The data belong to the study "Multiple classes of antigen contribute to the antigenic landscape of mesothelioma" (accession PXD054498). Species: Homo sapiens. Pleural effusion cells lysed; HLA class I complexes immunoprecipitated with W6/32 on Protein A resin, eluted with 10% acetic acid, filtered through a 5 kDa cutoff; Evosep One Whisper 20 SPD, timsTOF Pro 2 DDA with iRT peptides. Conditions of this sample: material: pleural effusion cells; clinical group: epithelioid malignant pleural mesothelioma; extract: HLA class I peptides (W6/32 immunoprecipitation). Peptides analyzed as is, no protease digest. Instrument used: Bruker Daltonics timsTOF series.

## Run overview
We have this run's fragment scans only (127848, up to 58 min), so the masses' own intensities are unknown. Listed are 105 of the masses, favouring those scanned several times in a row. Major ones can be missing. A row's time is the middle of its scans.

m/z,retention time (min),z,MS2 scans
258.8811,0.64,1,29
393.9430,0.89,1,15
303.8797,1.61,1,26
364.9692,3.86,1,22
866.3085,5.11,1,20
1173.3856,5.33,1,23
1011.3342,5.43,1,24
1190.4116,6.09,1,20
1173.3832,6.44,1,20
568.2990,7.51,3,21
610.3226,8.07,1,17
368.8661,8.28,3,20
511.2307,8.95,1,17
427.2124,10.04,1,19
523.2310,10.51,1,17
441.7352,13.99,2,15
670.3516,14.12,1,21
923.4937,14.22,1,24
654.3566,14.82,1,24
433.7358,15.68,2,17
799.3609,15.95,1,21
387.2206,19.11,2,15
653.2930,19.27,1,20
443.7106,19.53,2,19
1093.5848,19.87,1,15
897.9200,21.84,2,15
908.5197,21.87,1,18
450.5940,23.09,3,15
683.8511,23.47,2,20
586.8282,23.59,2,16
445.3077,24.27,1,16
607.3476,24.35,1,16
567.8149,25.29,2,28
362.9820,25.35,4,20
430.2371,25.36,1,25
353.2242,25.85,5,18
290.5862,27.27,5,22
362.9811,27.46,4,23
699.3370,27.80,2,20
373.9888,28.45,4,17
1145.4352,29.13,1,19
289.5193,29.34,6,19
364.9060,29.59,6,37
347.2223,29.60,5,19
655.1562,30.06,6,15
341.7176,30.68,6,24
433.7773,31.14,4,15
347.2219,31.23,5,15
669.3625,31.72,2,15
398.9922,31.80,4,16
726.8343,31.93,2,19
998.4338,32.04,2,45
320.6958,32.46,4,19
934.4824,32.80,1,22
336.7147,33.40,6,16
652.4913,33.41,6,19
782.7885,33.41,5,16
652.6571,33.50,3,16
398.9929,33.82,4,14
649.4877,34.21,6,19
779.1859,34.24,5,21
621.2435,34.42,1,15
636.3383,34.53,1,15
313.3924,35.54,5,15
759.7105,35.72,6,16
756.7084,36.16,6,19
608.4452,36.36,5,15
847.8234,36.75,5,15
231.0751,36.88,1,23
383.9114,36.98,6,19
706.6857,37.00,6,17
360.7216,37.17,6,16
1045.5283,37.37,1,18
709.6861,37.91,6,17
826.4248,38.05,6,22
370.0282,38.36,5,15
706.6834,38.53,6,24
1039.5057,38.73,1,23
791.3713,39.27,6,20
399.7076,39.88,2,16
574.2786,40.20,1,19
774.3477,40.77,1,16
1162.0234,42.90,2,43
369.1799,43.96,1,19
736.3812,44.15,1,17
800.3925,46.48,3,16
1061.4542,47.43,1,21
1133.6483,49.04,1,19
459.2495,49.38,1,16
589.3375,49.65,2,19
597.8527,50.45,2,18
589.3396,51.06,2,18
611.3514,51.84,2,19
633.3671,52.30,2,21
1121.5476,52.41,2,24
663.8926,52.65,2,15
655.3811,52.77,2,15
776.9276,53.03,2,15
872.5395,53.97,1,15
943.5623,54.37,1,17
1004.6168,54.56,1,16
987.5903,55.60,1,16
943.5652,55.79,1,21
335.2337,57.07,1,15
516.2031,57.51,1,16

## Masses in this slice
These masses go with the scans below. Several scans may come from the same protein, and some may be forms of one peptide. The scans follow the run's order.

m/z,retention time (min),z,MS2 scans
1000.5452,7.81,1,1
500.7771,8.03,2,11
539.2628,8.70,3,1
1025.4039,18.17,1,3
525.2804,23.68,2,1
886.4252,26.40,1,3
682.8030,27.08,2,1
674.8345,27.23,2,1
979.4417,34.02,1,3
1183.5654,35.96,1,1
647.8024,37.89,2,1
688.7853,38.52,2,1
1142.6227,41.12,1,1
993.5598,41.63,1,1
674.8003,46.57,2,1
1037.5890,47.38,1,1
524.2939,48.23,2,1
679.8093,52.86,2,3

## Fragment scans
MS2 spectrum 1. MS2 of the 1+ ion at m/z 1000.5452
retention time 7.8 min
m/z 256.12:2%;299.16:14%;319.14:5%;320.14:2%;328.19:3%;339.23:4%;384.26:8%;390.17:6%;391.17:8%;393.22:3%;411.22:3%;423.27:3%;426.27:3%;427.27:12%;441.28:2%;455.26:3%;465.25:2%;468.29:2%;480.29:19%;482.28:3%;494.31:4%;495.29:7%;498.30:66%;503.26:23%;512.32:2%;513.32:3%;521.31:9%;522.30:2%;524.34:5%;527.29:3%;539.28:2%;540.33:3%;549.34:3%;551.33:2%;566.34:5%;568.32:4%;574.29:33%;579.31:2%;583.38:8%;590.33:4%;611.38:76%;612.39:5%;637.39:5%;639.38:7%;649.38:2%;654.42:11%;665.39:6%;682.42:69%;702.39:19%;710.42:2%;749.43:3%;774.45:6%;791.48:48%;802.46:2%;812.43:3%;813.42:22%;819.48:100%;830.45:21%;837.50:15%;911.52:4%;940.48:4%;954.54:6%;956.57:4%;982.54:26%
First choice: AVQKAIAHY 0.99
Peak labels:
* 319.14 = y2
* 390.17 = y3
* 503.26 = y4
* 574.29 = y5
* 702.39 = y6
* 830.45 = y7
* 299.16 = b3
* 427.27 = b4
* 498.30 = b5
* 611.38 = b6
* 682.42 = b7
* 819.48 = b8
* 813.42 = y7-NH3
* 480.29 = b5-H2O
* 665.39 = b7-NH3
* 802.46 = b8-NH3
* 583.38 = a6
* 654.42 = a7
* 791.48 = a8
* 982.54 = parent-H2O
* 328.19 = int QKA
* 384.26 = int KAIA
* 393.22 = int AIAH
* 441.28 = int QKAI
* 612.39 = b6 isotope

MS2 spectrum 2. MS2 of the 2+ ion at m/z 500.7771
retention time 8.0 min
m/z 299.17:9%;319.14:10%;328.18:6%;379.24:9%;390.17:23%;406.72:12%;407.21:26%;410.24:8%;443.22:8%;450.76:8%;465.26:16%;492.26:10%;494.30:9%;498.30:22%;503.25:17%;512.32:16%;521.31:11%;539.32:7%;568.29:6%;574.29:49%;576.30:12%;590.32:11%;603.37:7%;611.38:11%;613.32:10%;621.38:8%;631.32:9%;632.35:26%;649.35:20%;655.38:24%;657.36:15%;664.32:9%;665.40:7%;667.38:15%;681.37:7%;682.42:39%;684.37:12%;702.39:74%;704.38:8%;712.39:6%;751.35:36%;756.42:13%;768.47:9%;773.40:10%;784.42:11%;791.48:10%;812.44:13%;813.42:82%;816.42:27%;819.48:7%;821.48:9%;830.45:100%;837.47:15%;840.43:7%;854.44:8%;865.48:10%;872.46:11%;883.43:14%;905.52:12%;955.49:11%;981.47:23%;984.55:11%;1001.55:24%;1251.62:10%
Same neutral mass as scan 1, in a different charge state and at about the same time. Shared peaks include that scan's b7, b8, y2, y3, y4, y5, y6 and y7.
First choice: AVQKAIAHY 0.99
Peak labels:
* 319.14 = y2
* 390.17 = y3
* 503.25 = y4
* 574.29 = y5
* 702.39 = y6
* 830.45 = y7
* 465.26 = y8^2
* 299.17 = b3
* 498.30 = b5
* 611.38 = b6
* 682.42 = b7
* 819.48 = b8
* 410.24 = b8^2
* 813.42 = y7-NH3
* 407.21 = y7-NH3^2
* 665.40 = b7-NH3
* 791.48 = a8

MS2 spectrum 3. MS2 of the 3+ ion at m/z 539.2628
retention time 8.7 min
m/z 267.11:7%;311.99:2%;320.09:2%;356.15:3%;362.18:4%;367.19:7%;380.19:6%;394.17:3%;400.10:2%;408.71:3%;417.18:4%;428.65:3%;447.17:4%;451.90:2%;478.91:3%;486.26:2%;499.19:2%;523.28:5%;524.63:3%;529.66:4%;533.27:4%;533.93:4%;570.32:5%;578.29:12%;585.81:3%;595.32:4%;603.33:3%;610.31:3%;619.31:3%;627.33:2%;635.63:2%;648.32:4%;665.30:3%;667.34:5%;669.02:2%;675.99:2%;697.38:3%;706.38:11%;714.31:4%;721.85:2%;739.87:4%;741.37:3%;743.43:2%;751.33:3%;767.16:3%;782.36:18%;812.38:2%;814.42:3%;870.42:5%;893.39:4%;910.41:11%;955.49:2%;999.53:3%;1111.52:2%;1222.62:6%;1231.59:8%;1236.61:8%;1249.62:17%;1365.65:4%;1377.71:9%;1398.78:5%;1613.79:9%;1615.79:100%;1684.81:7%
First choice: HELPTKQDGSGVKGY 0.90
Peak labels:
* 367.19 = y3
* 523.28 = y5
* 610.31 = y6
* 667.34 = y7
* 782.36 = y8
* 910.41 = y9
* 1236.61 = y12
* 739.87 = y14^2
* 267.11 = b2
* 380.19 = b3
* 578.29 = b5
* 706.38 = b6
* 1249.62 = b12
* 1377.71 = b13
* 893.39 = y9-NH3
* 362.18 = b3-H2O
* 408.71 = b7-H2O^2
* 1231.59 = b12-H2O
* 533.27 = parent-H2O^3
* 1615.79 = parent

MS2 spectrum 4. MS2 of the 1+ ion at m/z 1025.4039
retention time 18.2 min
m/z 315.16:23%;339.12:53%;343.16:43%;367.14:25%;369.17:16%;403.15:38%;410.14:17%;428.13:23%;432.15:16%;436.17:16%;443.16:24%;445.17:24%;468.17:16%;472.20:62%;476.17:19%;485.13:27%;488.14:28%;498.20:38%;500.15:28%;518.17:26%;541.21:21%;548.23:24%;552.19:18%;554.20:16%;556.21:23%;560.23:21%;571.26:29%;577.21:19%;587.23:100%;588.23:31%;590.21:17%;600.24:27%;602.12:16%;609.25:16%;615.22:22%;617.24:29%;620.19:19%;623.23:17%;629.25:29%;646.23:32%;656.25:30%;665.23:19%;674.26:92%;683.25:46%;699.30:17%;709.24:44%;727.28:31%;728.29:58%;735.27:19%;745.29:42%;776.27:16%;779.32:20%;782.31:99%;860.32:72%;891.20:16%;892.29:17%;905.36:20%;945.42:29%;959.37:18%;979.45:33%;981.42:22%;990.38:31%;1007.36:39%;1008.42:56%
First choice: NEVEDSADF 0.99
Peak labels:
* 554.20 = y5
* 683.25 = y6
* 782.31 = y7
* 343.16 = b3
* 472.20 = b4
* 587.23 = b5
* 674.26 = b6
* 745.29 = b7
* 860.32 = b8
* 665.23 = y6-H2O
* 656.25 = b6-H2O
* 727.28 = b7-H2O
* 728.29 = b7-NH3
* 315.16 = a3
* 403.15 = int EDSA
* 588.23 = b5 isotope

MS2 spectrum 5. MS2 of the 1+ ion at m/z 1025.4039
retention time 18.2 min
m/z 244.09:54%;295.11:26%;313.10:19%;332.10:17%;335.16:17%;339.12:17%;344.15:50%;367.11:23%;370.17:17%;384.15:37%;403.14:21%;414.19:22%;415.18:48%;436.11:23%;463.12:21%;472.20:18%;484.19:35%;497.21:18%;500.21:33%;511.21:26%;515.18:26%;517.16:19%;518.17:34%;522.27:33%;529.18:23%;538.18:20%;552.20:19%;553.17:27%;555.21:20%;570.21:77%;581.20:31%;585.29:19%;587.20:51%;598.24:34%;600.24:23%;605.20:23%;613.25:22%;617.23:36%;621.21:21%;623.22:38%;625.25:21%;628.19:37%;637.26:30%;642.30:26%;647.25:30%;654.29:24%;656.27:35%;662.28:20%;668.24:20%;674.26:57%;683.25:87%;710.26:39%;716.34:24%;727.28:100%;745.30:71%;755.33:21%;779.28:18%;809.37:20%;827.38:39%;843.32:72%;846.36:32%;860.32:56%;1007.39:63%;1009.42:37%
Same precursor as scan 4 and at about the same time. Recurring here: that scan's b4, b6, b7, b8 and y6.
First choice: NEVEDSADF 0.99
Peak labels:
* 683.25 = y6
* 244.09 = b2
* 472.20 = b4
* 674.26 = b6
* 745.30 = b7
* 860.32 = b8
* 570.21 = b5-NH3
* 727.28 = b7-H2O
* 1007.39 = parent-H2O
* 403.14 = int EDSA

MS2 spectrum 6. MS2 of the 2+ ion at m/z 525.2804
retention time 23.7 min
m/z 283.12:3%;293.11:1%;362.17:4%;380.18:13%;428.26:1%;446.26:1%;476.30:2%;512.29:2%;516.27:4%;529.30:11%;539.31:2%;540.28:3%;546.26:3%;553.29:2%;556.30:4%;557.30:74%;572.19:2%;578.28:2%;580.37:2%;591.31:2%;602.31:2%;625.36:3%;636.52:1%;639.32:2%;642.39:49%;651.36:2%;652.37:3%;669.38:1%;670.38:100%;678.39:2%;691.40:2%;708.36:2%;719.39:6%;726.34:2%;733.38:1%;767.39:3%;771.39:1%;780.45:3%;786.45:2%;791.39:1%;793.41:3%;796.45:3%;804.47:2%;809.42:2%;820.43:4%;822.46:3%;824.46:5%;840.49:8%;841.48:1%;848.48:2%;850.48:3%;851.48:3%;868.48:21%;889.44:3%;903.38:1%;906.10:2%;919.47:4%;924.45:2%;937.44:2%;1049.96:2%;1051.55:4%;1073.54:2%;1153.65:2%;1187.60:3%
First choice: RTLGEIPTY 0.95
Peak labels:
* 283.12 = y2
* 380.18 = y3
* 428.26 = b4
* 557.30 = b5
* 670.38 = b6
* 868.48 = b8
* 362.17 = y3-H2O
* 540.28 = b5-NH3
* 652.37 = b6-H2O
* 850.48 = b8-H2O
* 529.30 = a5
* 642.39 = a6
* 840.49 = a8
* 516.27 = parent-H2O^2
* 841.48 = a8 isotope

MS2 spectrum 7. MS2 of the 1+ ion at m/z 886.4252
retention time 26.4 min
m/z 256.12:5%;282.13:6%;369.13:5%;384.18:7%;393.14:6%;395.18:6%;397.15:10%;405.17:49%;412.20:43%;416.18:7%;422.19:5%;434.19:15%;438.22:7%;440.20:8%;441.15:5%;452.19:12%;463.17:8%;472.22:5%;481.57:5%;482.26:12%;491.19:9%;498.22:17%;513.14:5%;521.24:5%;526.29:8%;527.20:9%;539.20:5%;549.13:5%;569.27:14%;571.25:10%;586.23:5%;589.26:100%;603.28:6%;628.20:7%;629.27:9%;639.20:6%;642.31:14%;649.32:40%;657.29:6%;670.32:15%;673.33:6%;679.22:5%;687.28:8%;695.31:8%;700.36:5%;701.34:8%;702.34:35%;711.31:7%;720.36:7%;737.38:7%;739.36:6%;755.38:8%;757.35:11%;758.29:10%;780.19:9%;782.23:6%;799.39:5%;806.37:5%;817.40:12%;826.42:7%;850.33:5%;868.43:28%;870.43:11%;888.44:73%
First choice: SPLPSPSAM 0.99
Peak labels:
* 405.17 = y4
* 589.26 = y6
* 702.34 = y7
* 799.39 = y8
* 482.26 = b5
* 737.38 = b8
* 571.25 = y6-H2O
* 868.43 = parent-H2O
* 256.12 = int PSA

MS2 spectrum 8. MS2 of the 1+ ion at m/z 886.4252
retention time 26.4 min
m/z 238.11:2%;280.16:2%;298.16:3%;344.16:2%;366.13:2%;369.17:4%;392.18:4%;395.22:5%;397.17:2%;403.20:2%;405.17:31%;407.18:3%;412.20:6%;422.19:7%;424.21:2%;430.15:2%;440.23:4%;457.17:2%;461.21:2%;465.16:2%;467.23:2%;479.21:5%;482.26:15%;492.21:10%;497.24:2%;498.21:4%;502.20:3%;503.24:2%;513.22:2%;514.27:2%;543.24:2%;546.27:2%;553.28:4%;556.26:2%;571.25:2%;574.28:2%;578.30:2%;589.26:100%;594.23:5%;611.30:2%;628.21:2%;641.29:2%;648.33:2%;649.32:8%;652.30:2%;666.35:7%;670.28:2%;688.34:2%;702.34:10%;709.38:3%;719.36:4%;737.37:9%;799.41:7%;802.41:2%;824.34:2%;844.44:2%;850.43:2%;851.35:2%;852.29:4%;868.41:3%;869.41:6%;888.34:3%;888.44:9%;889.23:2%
Same precursor as scan 7 and at about the same time. Shared peaks include that scan's b5, b8, y4, y6 and y7.
First choice: SPLPSPSAM 0.99
Peak labels:
* 405.17 = y4
* 492.21 = y5
* 589.26 = y6
* 702.34 = y7
* 395.22 = b4
* 482.26 = b5
* 737.37 = b8
* 571.25 = y6-H2O
* 648.33 = b7-H2O
* 719.36 = b8-H2O
* 709.38 = a8
* 868.41 = parent-H2O
* 369.17 = int PSPS

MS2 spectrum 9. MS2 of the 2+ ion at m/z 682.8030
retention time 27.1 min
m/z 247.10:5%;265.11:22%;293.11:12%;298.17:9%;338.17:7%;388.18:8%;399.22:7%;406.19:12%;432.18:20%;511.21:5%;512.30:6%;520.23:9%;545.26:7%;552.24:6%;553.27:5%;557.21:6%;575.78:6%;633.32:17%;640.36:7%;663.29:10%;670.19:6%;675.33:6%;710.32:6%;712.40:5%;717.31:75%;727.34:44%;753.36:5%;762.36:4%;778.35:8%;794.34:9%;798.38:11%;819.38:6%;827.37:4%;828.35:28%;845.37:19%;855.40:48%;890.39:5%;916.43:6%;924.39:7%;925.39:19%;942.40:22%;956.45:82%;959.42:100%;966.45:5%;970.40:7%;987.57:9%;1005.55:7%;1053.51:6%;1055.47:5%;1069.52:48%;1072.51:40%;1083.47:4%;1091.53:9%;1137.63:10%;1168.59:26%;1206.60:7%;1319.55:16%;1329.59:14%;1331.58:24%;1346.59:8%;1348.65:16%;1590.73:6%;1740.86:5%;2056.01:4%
First choice: EYINQGDLHEF 0.99
Peak labels:
* 432.18 = y3
* 545.26 = y4
* 717.31 = y6
* 845.37 = y7
* 959.42 = y8
* 1072.51 = y9
* 293.11 = b2
* 406.19 = b3
* 520.23 = b4
* 827.37 = y7-H2O
* 828.35 = y7-NH3
* 942.40 = y8-NH3
* 1055.47 = y9-NH3
* 388.18 = b3-H2O
* 916.43 = b8-NH3
* 265.11 = a2

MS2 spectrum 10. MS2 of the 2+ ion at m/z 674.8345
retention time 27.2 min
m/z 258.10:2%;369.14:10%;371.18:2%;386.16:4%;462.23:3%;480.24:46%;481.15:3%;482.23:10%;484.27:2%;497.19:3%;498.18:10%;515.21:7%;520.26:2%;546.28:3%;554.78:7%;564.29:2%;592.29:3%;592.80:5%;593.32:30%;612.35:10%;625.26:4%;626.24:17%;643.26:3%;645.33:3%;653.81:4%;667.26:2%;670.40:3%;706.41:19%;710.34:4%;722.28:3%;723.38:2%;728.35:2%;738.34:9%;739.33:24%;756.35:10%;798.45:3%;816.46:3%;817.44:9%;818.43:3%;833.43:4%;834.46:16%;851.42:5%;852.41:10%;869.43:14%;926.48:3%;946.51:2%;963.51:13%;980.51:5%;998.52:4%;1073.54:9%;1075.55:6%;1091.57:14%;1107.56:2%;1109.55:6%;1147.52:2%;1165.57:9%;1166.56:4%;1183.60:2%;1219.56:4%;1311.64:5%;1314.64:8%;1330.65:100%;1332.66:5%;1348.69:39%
First choice: QEQEQLLKEGF 0.99
Peak labels:
* 480.24 = y4
* 593.32 = y5
* 706.41 = y6
* 834.46 = y7
* 963.51 = y8
* 1091.57 = y9
* 546.28 = y9^2
* 258.10 = b2
* 386.16 = b3
* 515.21 = b4
* 643.26 = b5
* 756.35 = b6
* 869.43 = b7
* 1183.60 = b10
* 592.29 = b10^2
* 462.23 = y4-H2O
* 816.46 = y7-H2O
* 817.44 = y7-NH3
* 1073.54 = y9-H2O
* 369.14 = b3-NH3
* 497.19 = b4-H2O
* 498.18 = b4-NH3
* 625.26 = b5-H2O
* 626.24 = b5-NH3
* 738.34 = b6-H2O
* 739.33 = b6-NH3
* 851.42 = b7-H2O
* 852.41 = b7-NH3
* 980.51 = b8-NH3
* 1109.55 = b9-NH3
* 554.78 = b9-H2O^2
* 1165.57 = b10-H2O
* 1166.56 = b10-NH3
* 728.35 = a6
* 371.18 = int EQL
* 484.27 = int EQLL
* 818.43 = y7-NH3 isotope

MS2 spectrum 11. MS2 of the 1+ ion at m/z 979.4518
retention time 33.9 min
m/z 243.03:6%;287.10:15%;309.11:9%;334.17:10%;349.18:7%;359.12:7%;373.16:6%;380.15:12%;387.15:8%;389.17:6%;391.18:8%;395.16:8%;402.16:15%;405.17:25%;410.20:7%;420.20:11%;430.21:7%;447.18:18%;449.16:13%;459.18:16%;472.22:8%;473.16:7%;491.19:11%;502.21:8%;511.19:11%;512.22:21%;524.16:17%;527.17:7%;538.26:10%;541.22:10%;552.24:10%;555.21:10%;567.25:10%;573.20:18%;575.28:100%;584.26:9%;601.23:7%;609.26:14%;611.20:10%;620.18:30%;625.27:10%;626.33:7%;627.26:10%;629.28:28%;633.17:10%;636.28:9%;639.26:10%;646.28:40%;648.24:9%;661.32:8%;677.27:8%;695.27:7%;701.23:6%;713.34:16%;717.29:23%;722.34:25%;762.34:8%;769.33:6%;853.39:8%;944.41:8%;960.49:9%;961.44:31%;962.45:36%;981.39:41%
First choice: QEFPGSPAF 0.95
Peak labels:
* 334.17 = y3
* 575.28 = y6
* 722.34 = y7
* 405.17 = b3
* 502.21 = b4
* 646.28 = b6
* 541.22 = b5-H2O
* 961.44 = parent-H2O
* 389.17 = int FPGS
* 410.20 = int PGSPA
* 962.45 = parent-H2O isotope

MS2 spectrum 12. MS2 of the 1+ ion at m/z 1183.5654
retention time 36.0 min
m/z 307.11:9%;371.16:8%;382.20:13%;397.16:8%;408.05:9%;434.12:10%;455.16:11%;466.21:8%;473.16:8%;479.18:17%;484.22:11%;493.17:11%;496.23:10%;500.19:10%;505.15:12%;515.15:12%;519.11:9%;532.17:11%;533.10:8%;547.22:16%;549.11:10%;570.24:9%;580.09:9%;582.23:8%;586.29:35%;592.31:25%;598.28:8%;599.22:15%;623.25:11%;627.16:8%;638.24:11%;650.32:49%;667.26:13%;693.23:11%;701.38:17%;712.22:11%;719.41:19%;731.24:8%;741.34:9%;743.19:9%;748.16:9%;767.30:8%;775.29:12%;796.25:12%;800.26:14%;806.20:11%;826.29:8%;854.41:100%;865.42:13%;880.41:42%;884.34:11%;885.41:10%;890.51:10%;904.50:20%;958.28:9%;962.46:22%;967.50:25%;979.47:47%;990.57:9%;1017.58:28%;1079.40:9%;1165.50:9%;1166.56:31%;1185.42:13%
First choice: SELPGNPNAVW 0.99
Peak labels:
* 586.29 = y5
* 854.41 = y8
* 967.50 = y9
* 484.22 = b5
* 598.28 = b6
* 880.41 = b9
* 979.47 = b10
* 466.21 = b5-H2O
* 962.46 = b10-NH3
* 1166.56 = parent-NH3

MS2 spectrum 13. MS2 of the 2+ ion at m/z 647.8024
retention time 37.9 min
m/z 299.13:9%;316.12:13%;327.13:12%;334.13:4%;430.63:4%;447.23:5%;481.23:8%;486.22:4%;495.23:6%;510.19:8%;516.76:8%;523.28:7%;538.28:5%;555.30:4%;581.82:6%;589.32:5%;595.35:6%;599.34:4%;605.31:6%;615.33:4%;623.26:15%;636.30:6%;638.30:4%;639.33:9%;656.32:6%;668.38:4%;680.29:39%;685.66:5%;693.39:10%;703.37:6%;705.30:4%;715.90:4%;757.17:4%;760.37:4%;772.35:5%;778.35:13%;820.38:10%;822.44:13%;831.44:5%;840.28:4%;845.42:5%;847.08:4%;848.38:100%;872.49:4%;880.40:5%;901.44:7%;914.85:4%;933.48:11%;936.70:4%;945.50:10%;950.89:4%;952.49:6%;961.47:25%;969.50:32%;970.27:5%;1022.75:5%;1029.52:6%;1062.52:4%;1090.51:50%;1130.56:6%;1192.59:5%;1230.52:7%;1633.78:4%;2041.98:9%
First choice: HEQDLGPALEW 0.99
Peak labels:
* 334.13 = y2
* 447.23 = y3
* 615.33 = y5
* 510.19 = b4
* 623.26 = b5
* 680.29 = b6
* 848.38 = b8
* 961.47 = b9
* 481.23 = b9^2
* 1090.51 = b10
* 316.12 = y2-H2O
* 820.38 = a8
* 933.48 = a9
* 1062.52 = a10
* 486.22 = int EQDL
Likely interfering peptide: YYFEGIKQTF [z=2] - b2 327.13, y4 523.28, y6 693.39, y7 822.44, b7 901.44, y8 969.50

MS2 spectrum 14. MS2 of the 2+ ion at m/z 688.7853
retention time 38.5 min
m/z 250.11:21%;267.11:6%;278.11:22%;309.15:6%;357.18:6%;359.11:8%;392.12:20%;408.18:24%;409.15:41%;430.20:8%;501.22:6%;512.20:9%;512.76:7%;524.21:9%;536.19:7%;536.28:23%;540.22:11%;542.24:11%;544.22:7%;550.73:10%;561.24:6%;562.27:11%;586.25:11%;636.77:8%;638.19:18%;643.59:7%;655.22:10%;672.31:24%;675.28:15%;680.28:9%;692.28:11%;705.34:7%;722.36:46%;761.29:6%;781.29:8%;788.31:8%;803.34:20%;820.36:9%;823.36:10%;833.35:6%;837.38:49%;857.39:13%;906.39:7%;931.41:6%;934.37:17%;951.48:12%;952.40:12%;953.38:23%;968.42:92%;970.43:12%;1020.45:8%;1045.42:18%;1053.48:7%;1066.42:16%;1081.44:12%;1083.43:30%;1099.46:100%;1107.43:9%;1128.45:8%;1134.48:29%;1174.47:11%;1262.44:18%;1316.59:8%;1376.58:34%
First choice: NYMMDWKNQF 0.99
Peak labels:
* 408.18 = y3
* 536.28 = y4
* 722.36 = y5
* 837.38 = y6
* 968.42 = y7
* 1099.46 = y8
* 409.15 = b3
* 655.22 = b5
* 1083.43 = b8
* 705.34 = y5-NH3
* 820.36 = y6-NH3
* 1081.44 = y8-H2O
* 392.12 = b3-NH3
* 638.19 = b5-NH3
* 250.11 = a2
* 680.28 = parent-NH3^2
* 1376.58 = parent
* 430.20 = int DWK
* 561.24 = int MDWK

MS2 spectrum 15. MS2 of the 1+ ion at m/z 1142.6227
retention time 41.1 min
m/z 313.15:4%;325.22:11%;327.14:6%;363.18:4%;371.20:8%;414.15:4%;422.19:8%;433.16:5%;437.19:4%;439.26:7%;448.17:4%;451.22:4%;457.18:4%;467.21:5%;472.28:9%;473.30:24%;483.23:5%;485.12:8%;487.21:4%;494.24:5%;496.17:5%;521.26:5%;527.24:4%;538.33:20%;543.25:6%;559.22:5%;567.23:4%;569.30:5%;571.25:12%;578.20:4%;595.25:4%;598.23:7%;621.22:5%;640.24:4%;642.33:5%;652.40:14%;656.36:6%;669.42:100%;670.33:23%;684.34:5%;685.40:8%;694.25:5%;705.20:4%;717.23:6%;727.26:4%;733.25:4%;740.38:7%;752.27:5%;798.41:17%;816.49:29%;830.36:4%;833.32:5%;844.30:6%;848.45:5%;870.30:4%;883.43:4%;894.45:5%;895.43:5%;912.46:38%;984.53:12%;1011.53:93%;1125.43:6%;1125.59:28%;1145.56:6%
First choice: YYFPVKNVI 0.99
Peak labels:
* 473.30 = y4
* 669.42 = y6
* 816.49 = y7
* 327.14 = b2
* 571.25 = b4
* 670.33 = b5
* 798.41 = b6
* 912.46 = b7
* 1011.53 = b8
* 652.40 = y6-NH3
* 894.45 = b7-H2O
* 895.43 = b7-NH3
* 543.25 = a4
* 642.33 = a5
* 1125.59 = parent-NH3
* 325.22 = int PVK
* 472.28 = int FPVK
* 538.33 = int PVKNV

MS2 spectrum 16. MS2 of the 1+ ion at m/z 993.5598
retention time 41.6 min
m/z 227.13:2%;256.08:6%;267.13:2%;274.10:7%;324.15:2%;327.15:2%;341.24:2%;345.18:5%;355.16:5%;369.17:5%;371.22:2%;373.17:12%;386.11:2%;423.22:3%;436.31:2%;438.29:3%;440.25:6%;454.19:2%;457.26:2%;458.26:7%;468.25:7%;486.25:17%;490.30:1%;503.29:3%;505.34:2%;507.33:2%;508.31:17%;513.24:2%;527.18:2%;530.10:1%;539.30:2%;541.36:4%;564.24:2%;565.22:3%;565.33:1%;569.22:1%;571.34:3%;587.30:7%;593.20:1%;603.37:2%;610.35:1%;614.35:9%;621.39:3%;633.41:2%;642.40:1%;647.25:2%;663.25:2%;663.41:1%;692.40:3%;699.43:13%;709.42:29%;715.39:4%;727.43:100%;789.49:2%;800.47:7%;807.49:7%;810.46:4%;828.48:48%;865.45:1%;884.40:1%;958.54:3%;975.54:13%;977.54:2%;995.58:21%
First choice: GESVLKLTF 0.99
Peak labels:
* 267.13 = y2
* 508.31 = y4
* 621.39 = y5
* 807.49 = y7
* 274.10 = b3
* 373.17 = b4
* 486.25 = b5
* 614.35 = b6
* 727.43 = b7
* 828.48 = b8
* 490.30 = y4-H2O
* 603.37 = y5-H2O
* 789.49 = y7-H2O
* 355.16 = b4-H2O
* 468.25 = b5-H2O
* 709.42 = b7-H2O
* 810.46 = b8-H2O
* 345.18 = a4
* 458.26 = a5
* 699.43 = a7
* 975.54 = parent-H2O

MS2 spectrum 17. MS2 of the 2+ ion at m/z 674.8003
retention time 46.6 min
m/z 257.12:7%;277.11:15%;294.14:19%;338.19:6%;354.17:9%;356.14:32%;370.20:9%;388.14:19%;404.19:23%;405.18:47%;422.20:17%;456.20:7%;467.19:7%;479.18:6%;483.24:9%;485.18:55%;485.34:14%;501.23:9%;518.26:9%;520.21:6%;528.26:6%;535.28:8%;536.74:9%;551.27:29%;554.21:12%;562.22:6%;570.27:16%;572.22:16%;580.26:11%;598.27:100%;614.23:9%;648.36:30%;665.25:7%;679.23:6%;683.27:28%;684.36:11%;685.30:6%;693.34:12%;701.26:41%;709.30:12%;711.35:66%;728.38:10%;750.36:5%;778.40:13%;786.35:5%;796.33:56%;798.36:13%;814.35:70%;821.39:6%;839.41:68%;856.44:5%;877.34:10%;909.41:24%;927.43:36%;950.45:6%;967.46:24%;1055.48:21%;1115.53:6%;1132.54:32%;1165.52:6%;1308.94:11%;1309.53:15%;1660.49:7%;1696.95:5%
First choice: SEPEEELLQQF 0.90
Peak labels:
* 294.14 = y2
* 422.20 = y3
* 535.28 = y4
* 648.36 = y5
* 1132.54 = y9
* 572.22 = b5
* 701.26 = b6
* 814.35 = b7
* 927.43 = b8
* 1055.48 = b9
* 277.11 = y2-NH3
* 404.19 = y3-H2O
* 405.18 = y3-NH3
* 518.26 = y4-NH3
* 1115.53 = y9-NH3
* 554.21 = b5-H2O
* 796.33 = b7-H2O
* 909.41 = b8-H2O
* 1165.52 = b10-H2O
* 786.35 = a7
* 257.12 = int QQ
* 356.14 = int EPE
* 485.18 = int EPEE
* 598.27 = int PEEEL
* 711.35 = int PEEELL

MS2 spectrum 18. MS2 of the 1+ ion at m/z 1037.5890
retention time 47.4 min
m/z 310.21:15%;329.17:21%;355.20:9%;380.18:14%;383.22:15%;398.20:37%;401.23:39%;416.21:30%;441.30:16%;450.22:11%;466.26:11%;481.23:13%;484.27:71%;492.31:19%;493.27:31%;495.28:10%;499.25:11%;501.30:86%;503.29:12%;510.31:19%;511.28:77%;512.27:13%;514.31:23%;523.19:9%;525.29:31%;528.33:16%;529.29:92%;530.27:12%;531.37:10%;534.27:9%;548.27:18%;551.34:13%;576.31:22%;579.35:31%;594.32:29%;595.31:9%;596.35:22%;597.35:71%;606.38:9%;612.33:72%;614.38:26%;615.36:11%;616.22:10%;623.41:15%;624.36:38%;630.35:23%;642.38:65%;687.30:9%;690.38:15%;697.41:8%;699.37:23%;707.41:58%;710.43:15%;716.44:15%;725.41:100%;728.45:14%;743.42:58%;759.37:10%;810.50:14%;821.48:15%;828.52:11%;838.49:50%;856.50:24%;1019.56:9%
First choice: LQSSLITLY 0.99
Peak labels:
* 329.17 = b3
* 416.21 = b4
* 529.29 = b5
* 642.38 = b6
* 743.42 = b7
* 856.50 = b8
* 398.20 = b4-H2O
* 511.28 = b5-H2O
* 512.27 = b5-NH3
* 624.36 = b6-H2O
* 725.41 = b7-H2O
* 838.49 = b8-H2O
* 501.30 = a5
* 614.38 = a6
* 828.52 = a8
* 1019.56 = parent-H2O
* 401.23 = int SSLI
* 441.30 = int LITL

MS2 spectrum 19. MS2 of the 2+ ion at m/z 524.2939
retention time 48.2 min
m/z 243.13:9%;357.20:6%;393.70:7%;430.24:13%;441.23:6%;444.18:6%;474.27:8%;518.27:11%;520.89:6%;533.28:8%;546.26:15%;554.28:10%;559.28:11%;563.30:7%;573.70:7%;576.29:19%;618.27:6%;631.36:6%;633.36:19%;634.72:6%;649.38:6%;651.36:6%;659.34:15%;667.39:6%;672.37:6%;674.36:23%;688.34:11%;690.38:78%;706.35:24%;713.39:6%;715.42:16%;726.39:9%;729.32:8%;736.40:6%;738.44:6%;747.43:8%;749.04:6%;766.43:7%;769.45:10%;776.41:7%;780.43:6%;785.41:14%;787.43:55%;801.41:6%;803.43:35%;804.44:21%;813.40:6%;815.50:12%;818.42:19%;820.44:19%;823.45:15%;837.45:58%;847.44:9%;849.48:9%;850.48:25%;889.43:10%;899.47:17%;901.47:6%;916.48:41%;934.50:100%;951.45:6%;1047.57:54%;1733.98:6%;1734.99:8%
First choice: LPFGPFKEL 0.99
Peak labels:
* 633.36 = y5
* 690.38 = y6
* 837.45 = y7
* 934.50 = y8
* 659.34 = b6
* 787.43 = b7
* 916.48 = b8
* 243.13 = y2-H2O
* 672.37 = y6-H2O
* 820.44 = y7-NH3
* 769.45 = b7-H2O
* 899.47 = b8-NH3
* 631.36 = a6
* 1047.57 = parent
* 430.24 = int GPFK
* 546.26 = int PFGPF
* 674.36 = int PFGPFK

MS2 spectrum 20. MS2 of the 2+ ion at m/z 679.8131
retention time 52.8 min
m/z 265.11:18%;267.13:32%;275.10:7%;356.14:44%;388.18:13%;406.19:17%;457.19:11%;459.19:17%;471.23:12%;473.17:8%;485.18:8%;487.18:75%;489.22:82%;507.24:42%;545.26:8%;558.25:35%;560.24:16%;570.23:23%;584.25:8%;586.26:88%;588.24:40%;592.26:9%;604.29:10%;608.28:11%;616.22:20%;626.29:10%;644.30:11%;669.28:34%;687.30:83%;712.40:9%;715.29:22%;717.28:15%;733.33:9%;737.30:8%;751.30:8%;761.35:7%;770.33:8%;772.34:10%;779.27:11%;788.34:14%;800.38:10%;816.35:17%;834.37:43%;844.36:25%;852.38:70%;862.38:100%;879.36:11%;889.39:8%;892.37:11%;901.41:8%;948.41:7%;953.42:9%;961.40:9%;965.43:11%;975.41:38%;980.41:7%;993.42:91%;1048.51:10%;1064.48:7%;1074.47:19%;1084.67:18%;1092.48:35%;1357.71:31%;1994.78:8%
First choice: EYLTPEEMVTF 0.99
Peak labels:
* 267.13 = y2
* 626.29 = y5
* 852.38 = y7
* 953.42 = y8
* 406.19 = b3
* 507.24 = b4
* 604.29 = b5
* 733.33 = b6
* 862.38 = b7
* 993.42 = b8
* 1092.48 = b9
* 608.28 = y5-H2O
* 737.30 = y6-H2O
* 834.37 = y7-H2O
* 1048.51 = y9-H2O
* 275.10 = b2-H2O
* 388.18 = b3-H2O
* 489.22 = b4-H2O
* 844.36 = b7-H2O
* 975.41 = b8-H2O
* 1074.47 = b9-H2O
* 265.11 = a2
* 965.43 = a8
* 1064.48 = a9
* 356.14 = int PEE
* 457.19 = int TPEE
* 487.18 = int PEEM
* 586.26 = int PEEMV
* 687.30 = int PEEMVT

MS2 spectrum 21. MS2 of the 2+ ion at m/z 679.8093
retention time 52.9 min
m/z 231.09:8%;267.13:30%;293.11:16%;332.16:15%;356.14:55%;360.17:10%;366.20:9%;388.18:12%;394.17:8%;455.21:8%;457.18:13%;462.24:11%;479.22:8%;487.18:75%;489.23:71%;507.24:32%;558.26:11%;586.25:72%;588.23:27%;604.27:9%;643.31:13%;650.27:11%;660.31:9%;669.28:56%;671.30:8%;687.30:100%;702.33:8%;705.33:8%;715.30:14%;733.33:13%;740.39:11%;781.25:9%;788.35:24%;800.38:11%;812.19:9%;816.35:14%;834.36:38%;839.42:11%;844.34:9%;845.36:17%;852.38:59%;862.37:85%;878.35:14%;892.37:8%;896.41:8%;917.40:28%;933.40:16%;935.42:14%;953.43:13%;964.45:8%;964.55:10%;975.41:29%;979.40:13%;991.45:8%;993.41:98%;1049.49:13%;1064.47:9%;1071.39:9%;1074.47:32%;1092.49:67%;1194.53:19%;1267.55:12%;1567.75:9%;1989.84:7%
The same precursor as scan 20 and at about the same time. The peaks in common include scan 20's b4, b6, b7, b8, b9, y2, y7 and y8.
First choice: EYLTPEEMVTF 0.99
Peak labels:
* 267.13 = y2
* 366.20 = y3
* 852.38 = y7
* 953.43 = y8
* 293.11 = b2
* 507.24 = b4
* 604.27 = b5
* 733.33 = b6
* 862.37 = b7
* 993.41 = b8
* 1092.49 = b9
* 479.22 = y4-H2O
* 834.36 = y7-H2O
* 935.42 = y8-H2O
* 388.18 = b3-H2O
* 489.23 = b4-H2O
* 715.30 = b6-H2O
* 844.34 = b7-H2O
* 975.41 = b8-H2O
* 1074.47 = b9-H2O
* 705.33 = a6
* 1064.47 = a9
* 671.30 = parent-NH3^2
* 332.16 = int MVT
* 356.14 = int PEE
* 487.18 = int PEEM
* 586.25 = int PEEMV
* 687.30 = int PEEMVT

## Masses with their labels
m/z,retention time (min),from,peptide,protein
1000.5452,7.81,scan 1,AVQKAIAHY,GBP1 (or a close relative)
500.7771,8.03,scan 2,AVQKAIAHY,GBP1 (or a close relative)
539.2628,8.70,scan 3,HELPTKQDGSGVKGY,GATAD2B
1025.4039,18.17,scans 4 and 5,NEVEDSADF,GBP1
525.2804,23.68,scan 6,RTLGEIPTY,SART1
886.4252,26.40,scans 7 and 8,SPLPSPSAM,GATAD2B
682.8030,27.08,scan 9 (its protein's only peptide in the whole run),EYINQGDLHEF,ROR1 (rests on one peptide)
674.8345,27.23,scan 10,QEQEQLLKEGF,GBP1
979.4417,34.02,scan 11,QEFPGSPAF,NUBP2
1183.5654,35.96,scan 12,SELPGNPNAVW,SF3B3
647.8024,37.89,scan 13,HEQDLGPALEW,RMND5B
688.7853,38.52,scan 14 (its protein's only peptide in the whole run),NYMMDWKNQF,BCHE (rests on one peptide)
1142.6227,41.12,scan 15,YYFPVKNVI,SF3B3
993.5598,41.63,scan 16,GESVLKLTF,HBP1
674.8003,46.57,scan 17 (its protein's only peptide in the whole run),SEPEEELLQQF,LEMD3 (rests on one peptide)
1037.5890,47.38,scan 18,LQSSLITLY,SERINC3
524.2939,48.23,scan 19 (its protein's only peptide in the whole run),LPFGPFKEL,CYP2U1 (rests on one peptide)
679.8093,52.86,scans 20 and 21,EYLTPEEMVTF,SART1

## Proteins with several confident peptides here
- Scans 1, 2, 4, 5 and 10: 3 peptides of Guanylate-binding protein 1 (GBP1, P32455). These scans cover residues 163-171, 327-335 and 555-565 of its 592 residues. 1 of the peptides could also come from a close relative.
- Scans 3, 7 and 8: 2 peptides of Transcriptional repressor p66-beta (GATAD2B, Q8WXI9). These scans cover residues 61-75 and 334-342 of its 593 residues.
- Scans 6, 20 and 21: 2 peptides of U4/U6.U5 tri-snRNP-associated protein 1 (SART1, O43290). These scans cover residues 389-399 and 561-569 of its 800 residues.
- Scans 12 and 15: 2 peptides of Splicing factor 3B subunit 3 (SF3B3, Q15393). These scans cover residues 450-460 and 1166-1174 of its 1217 residues.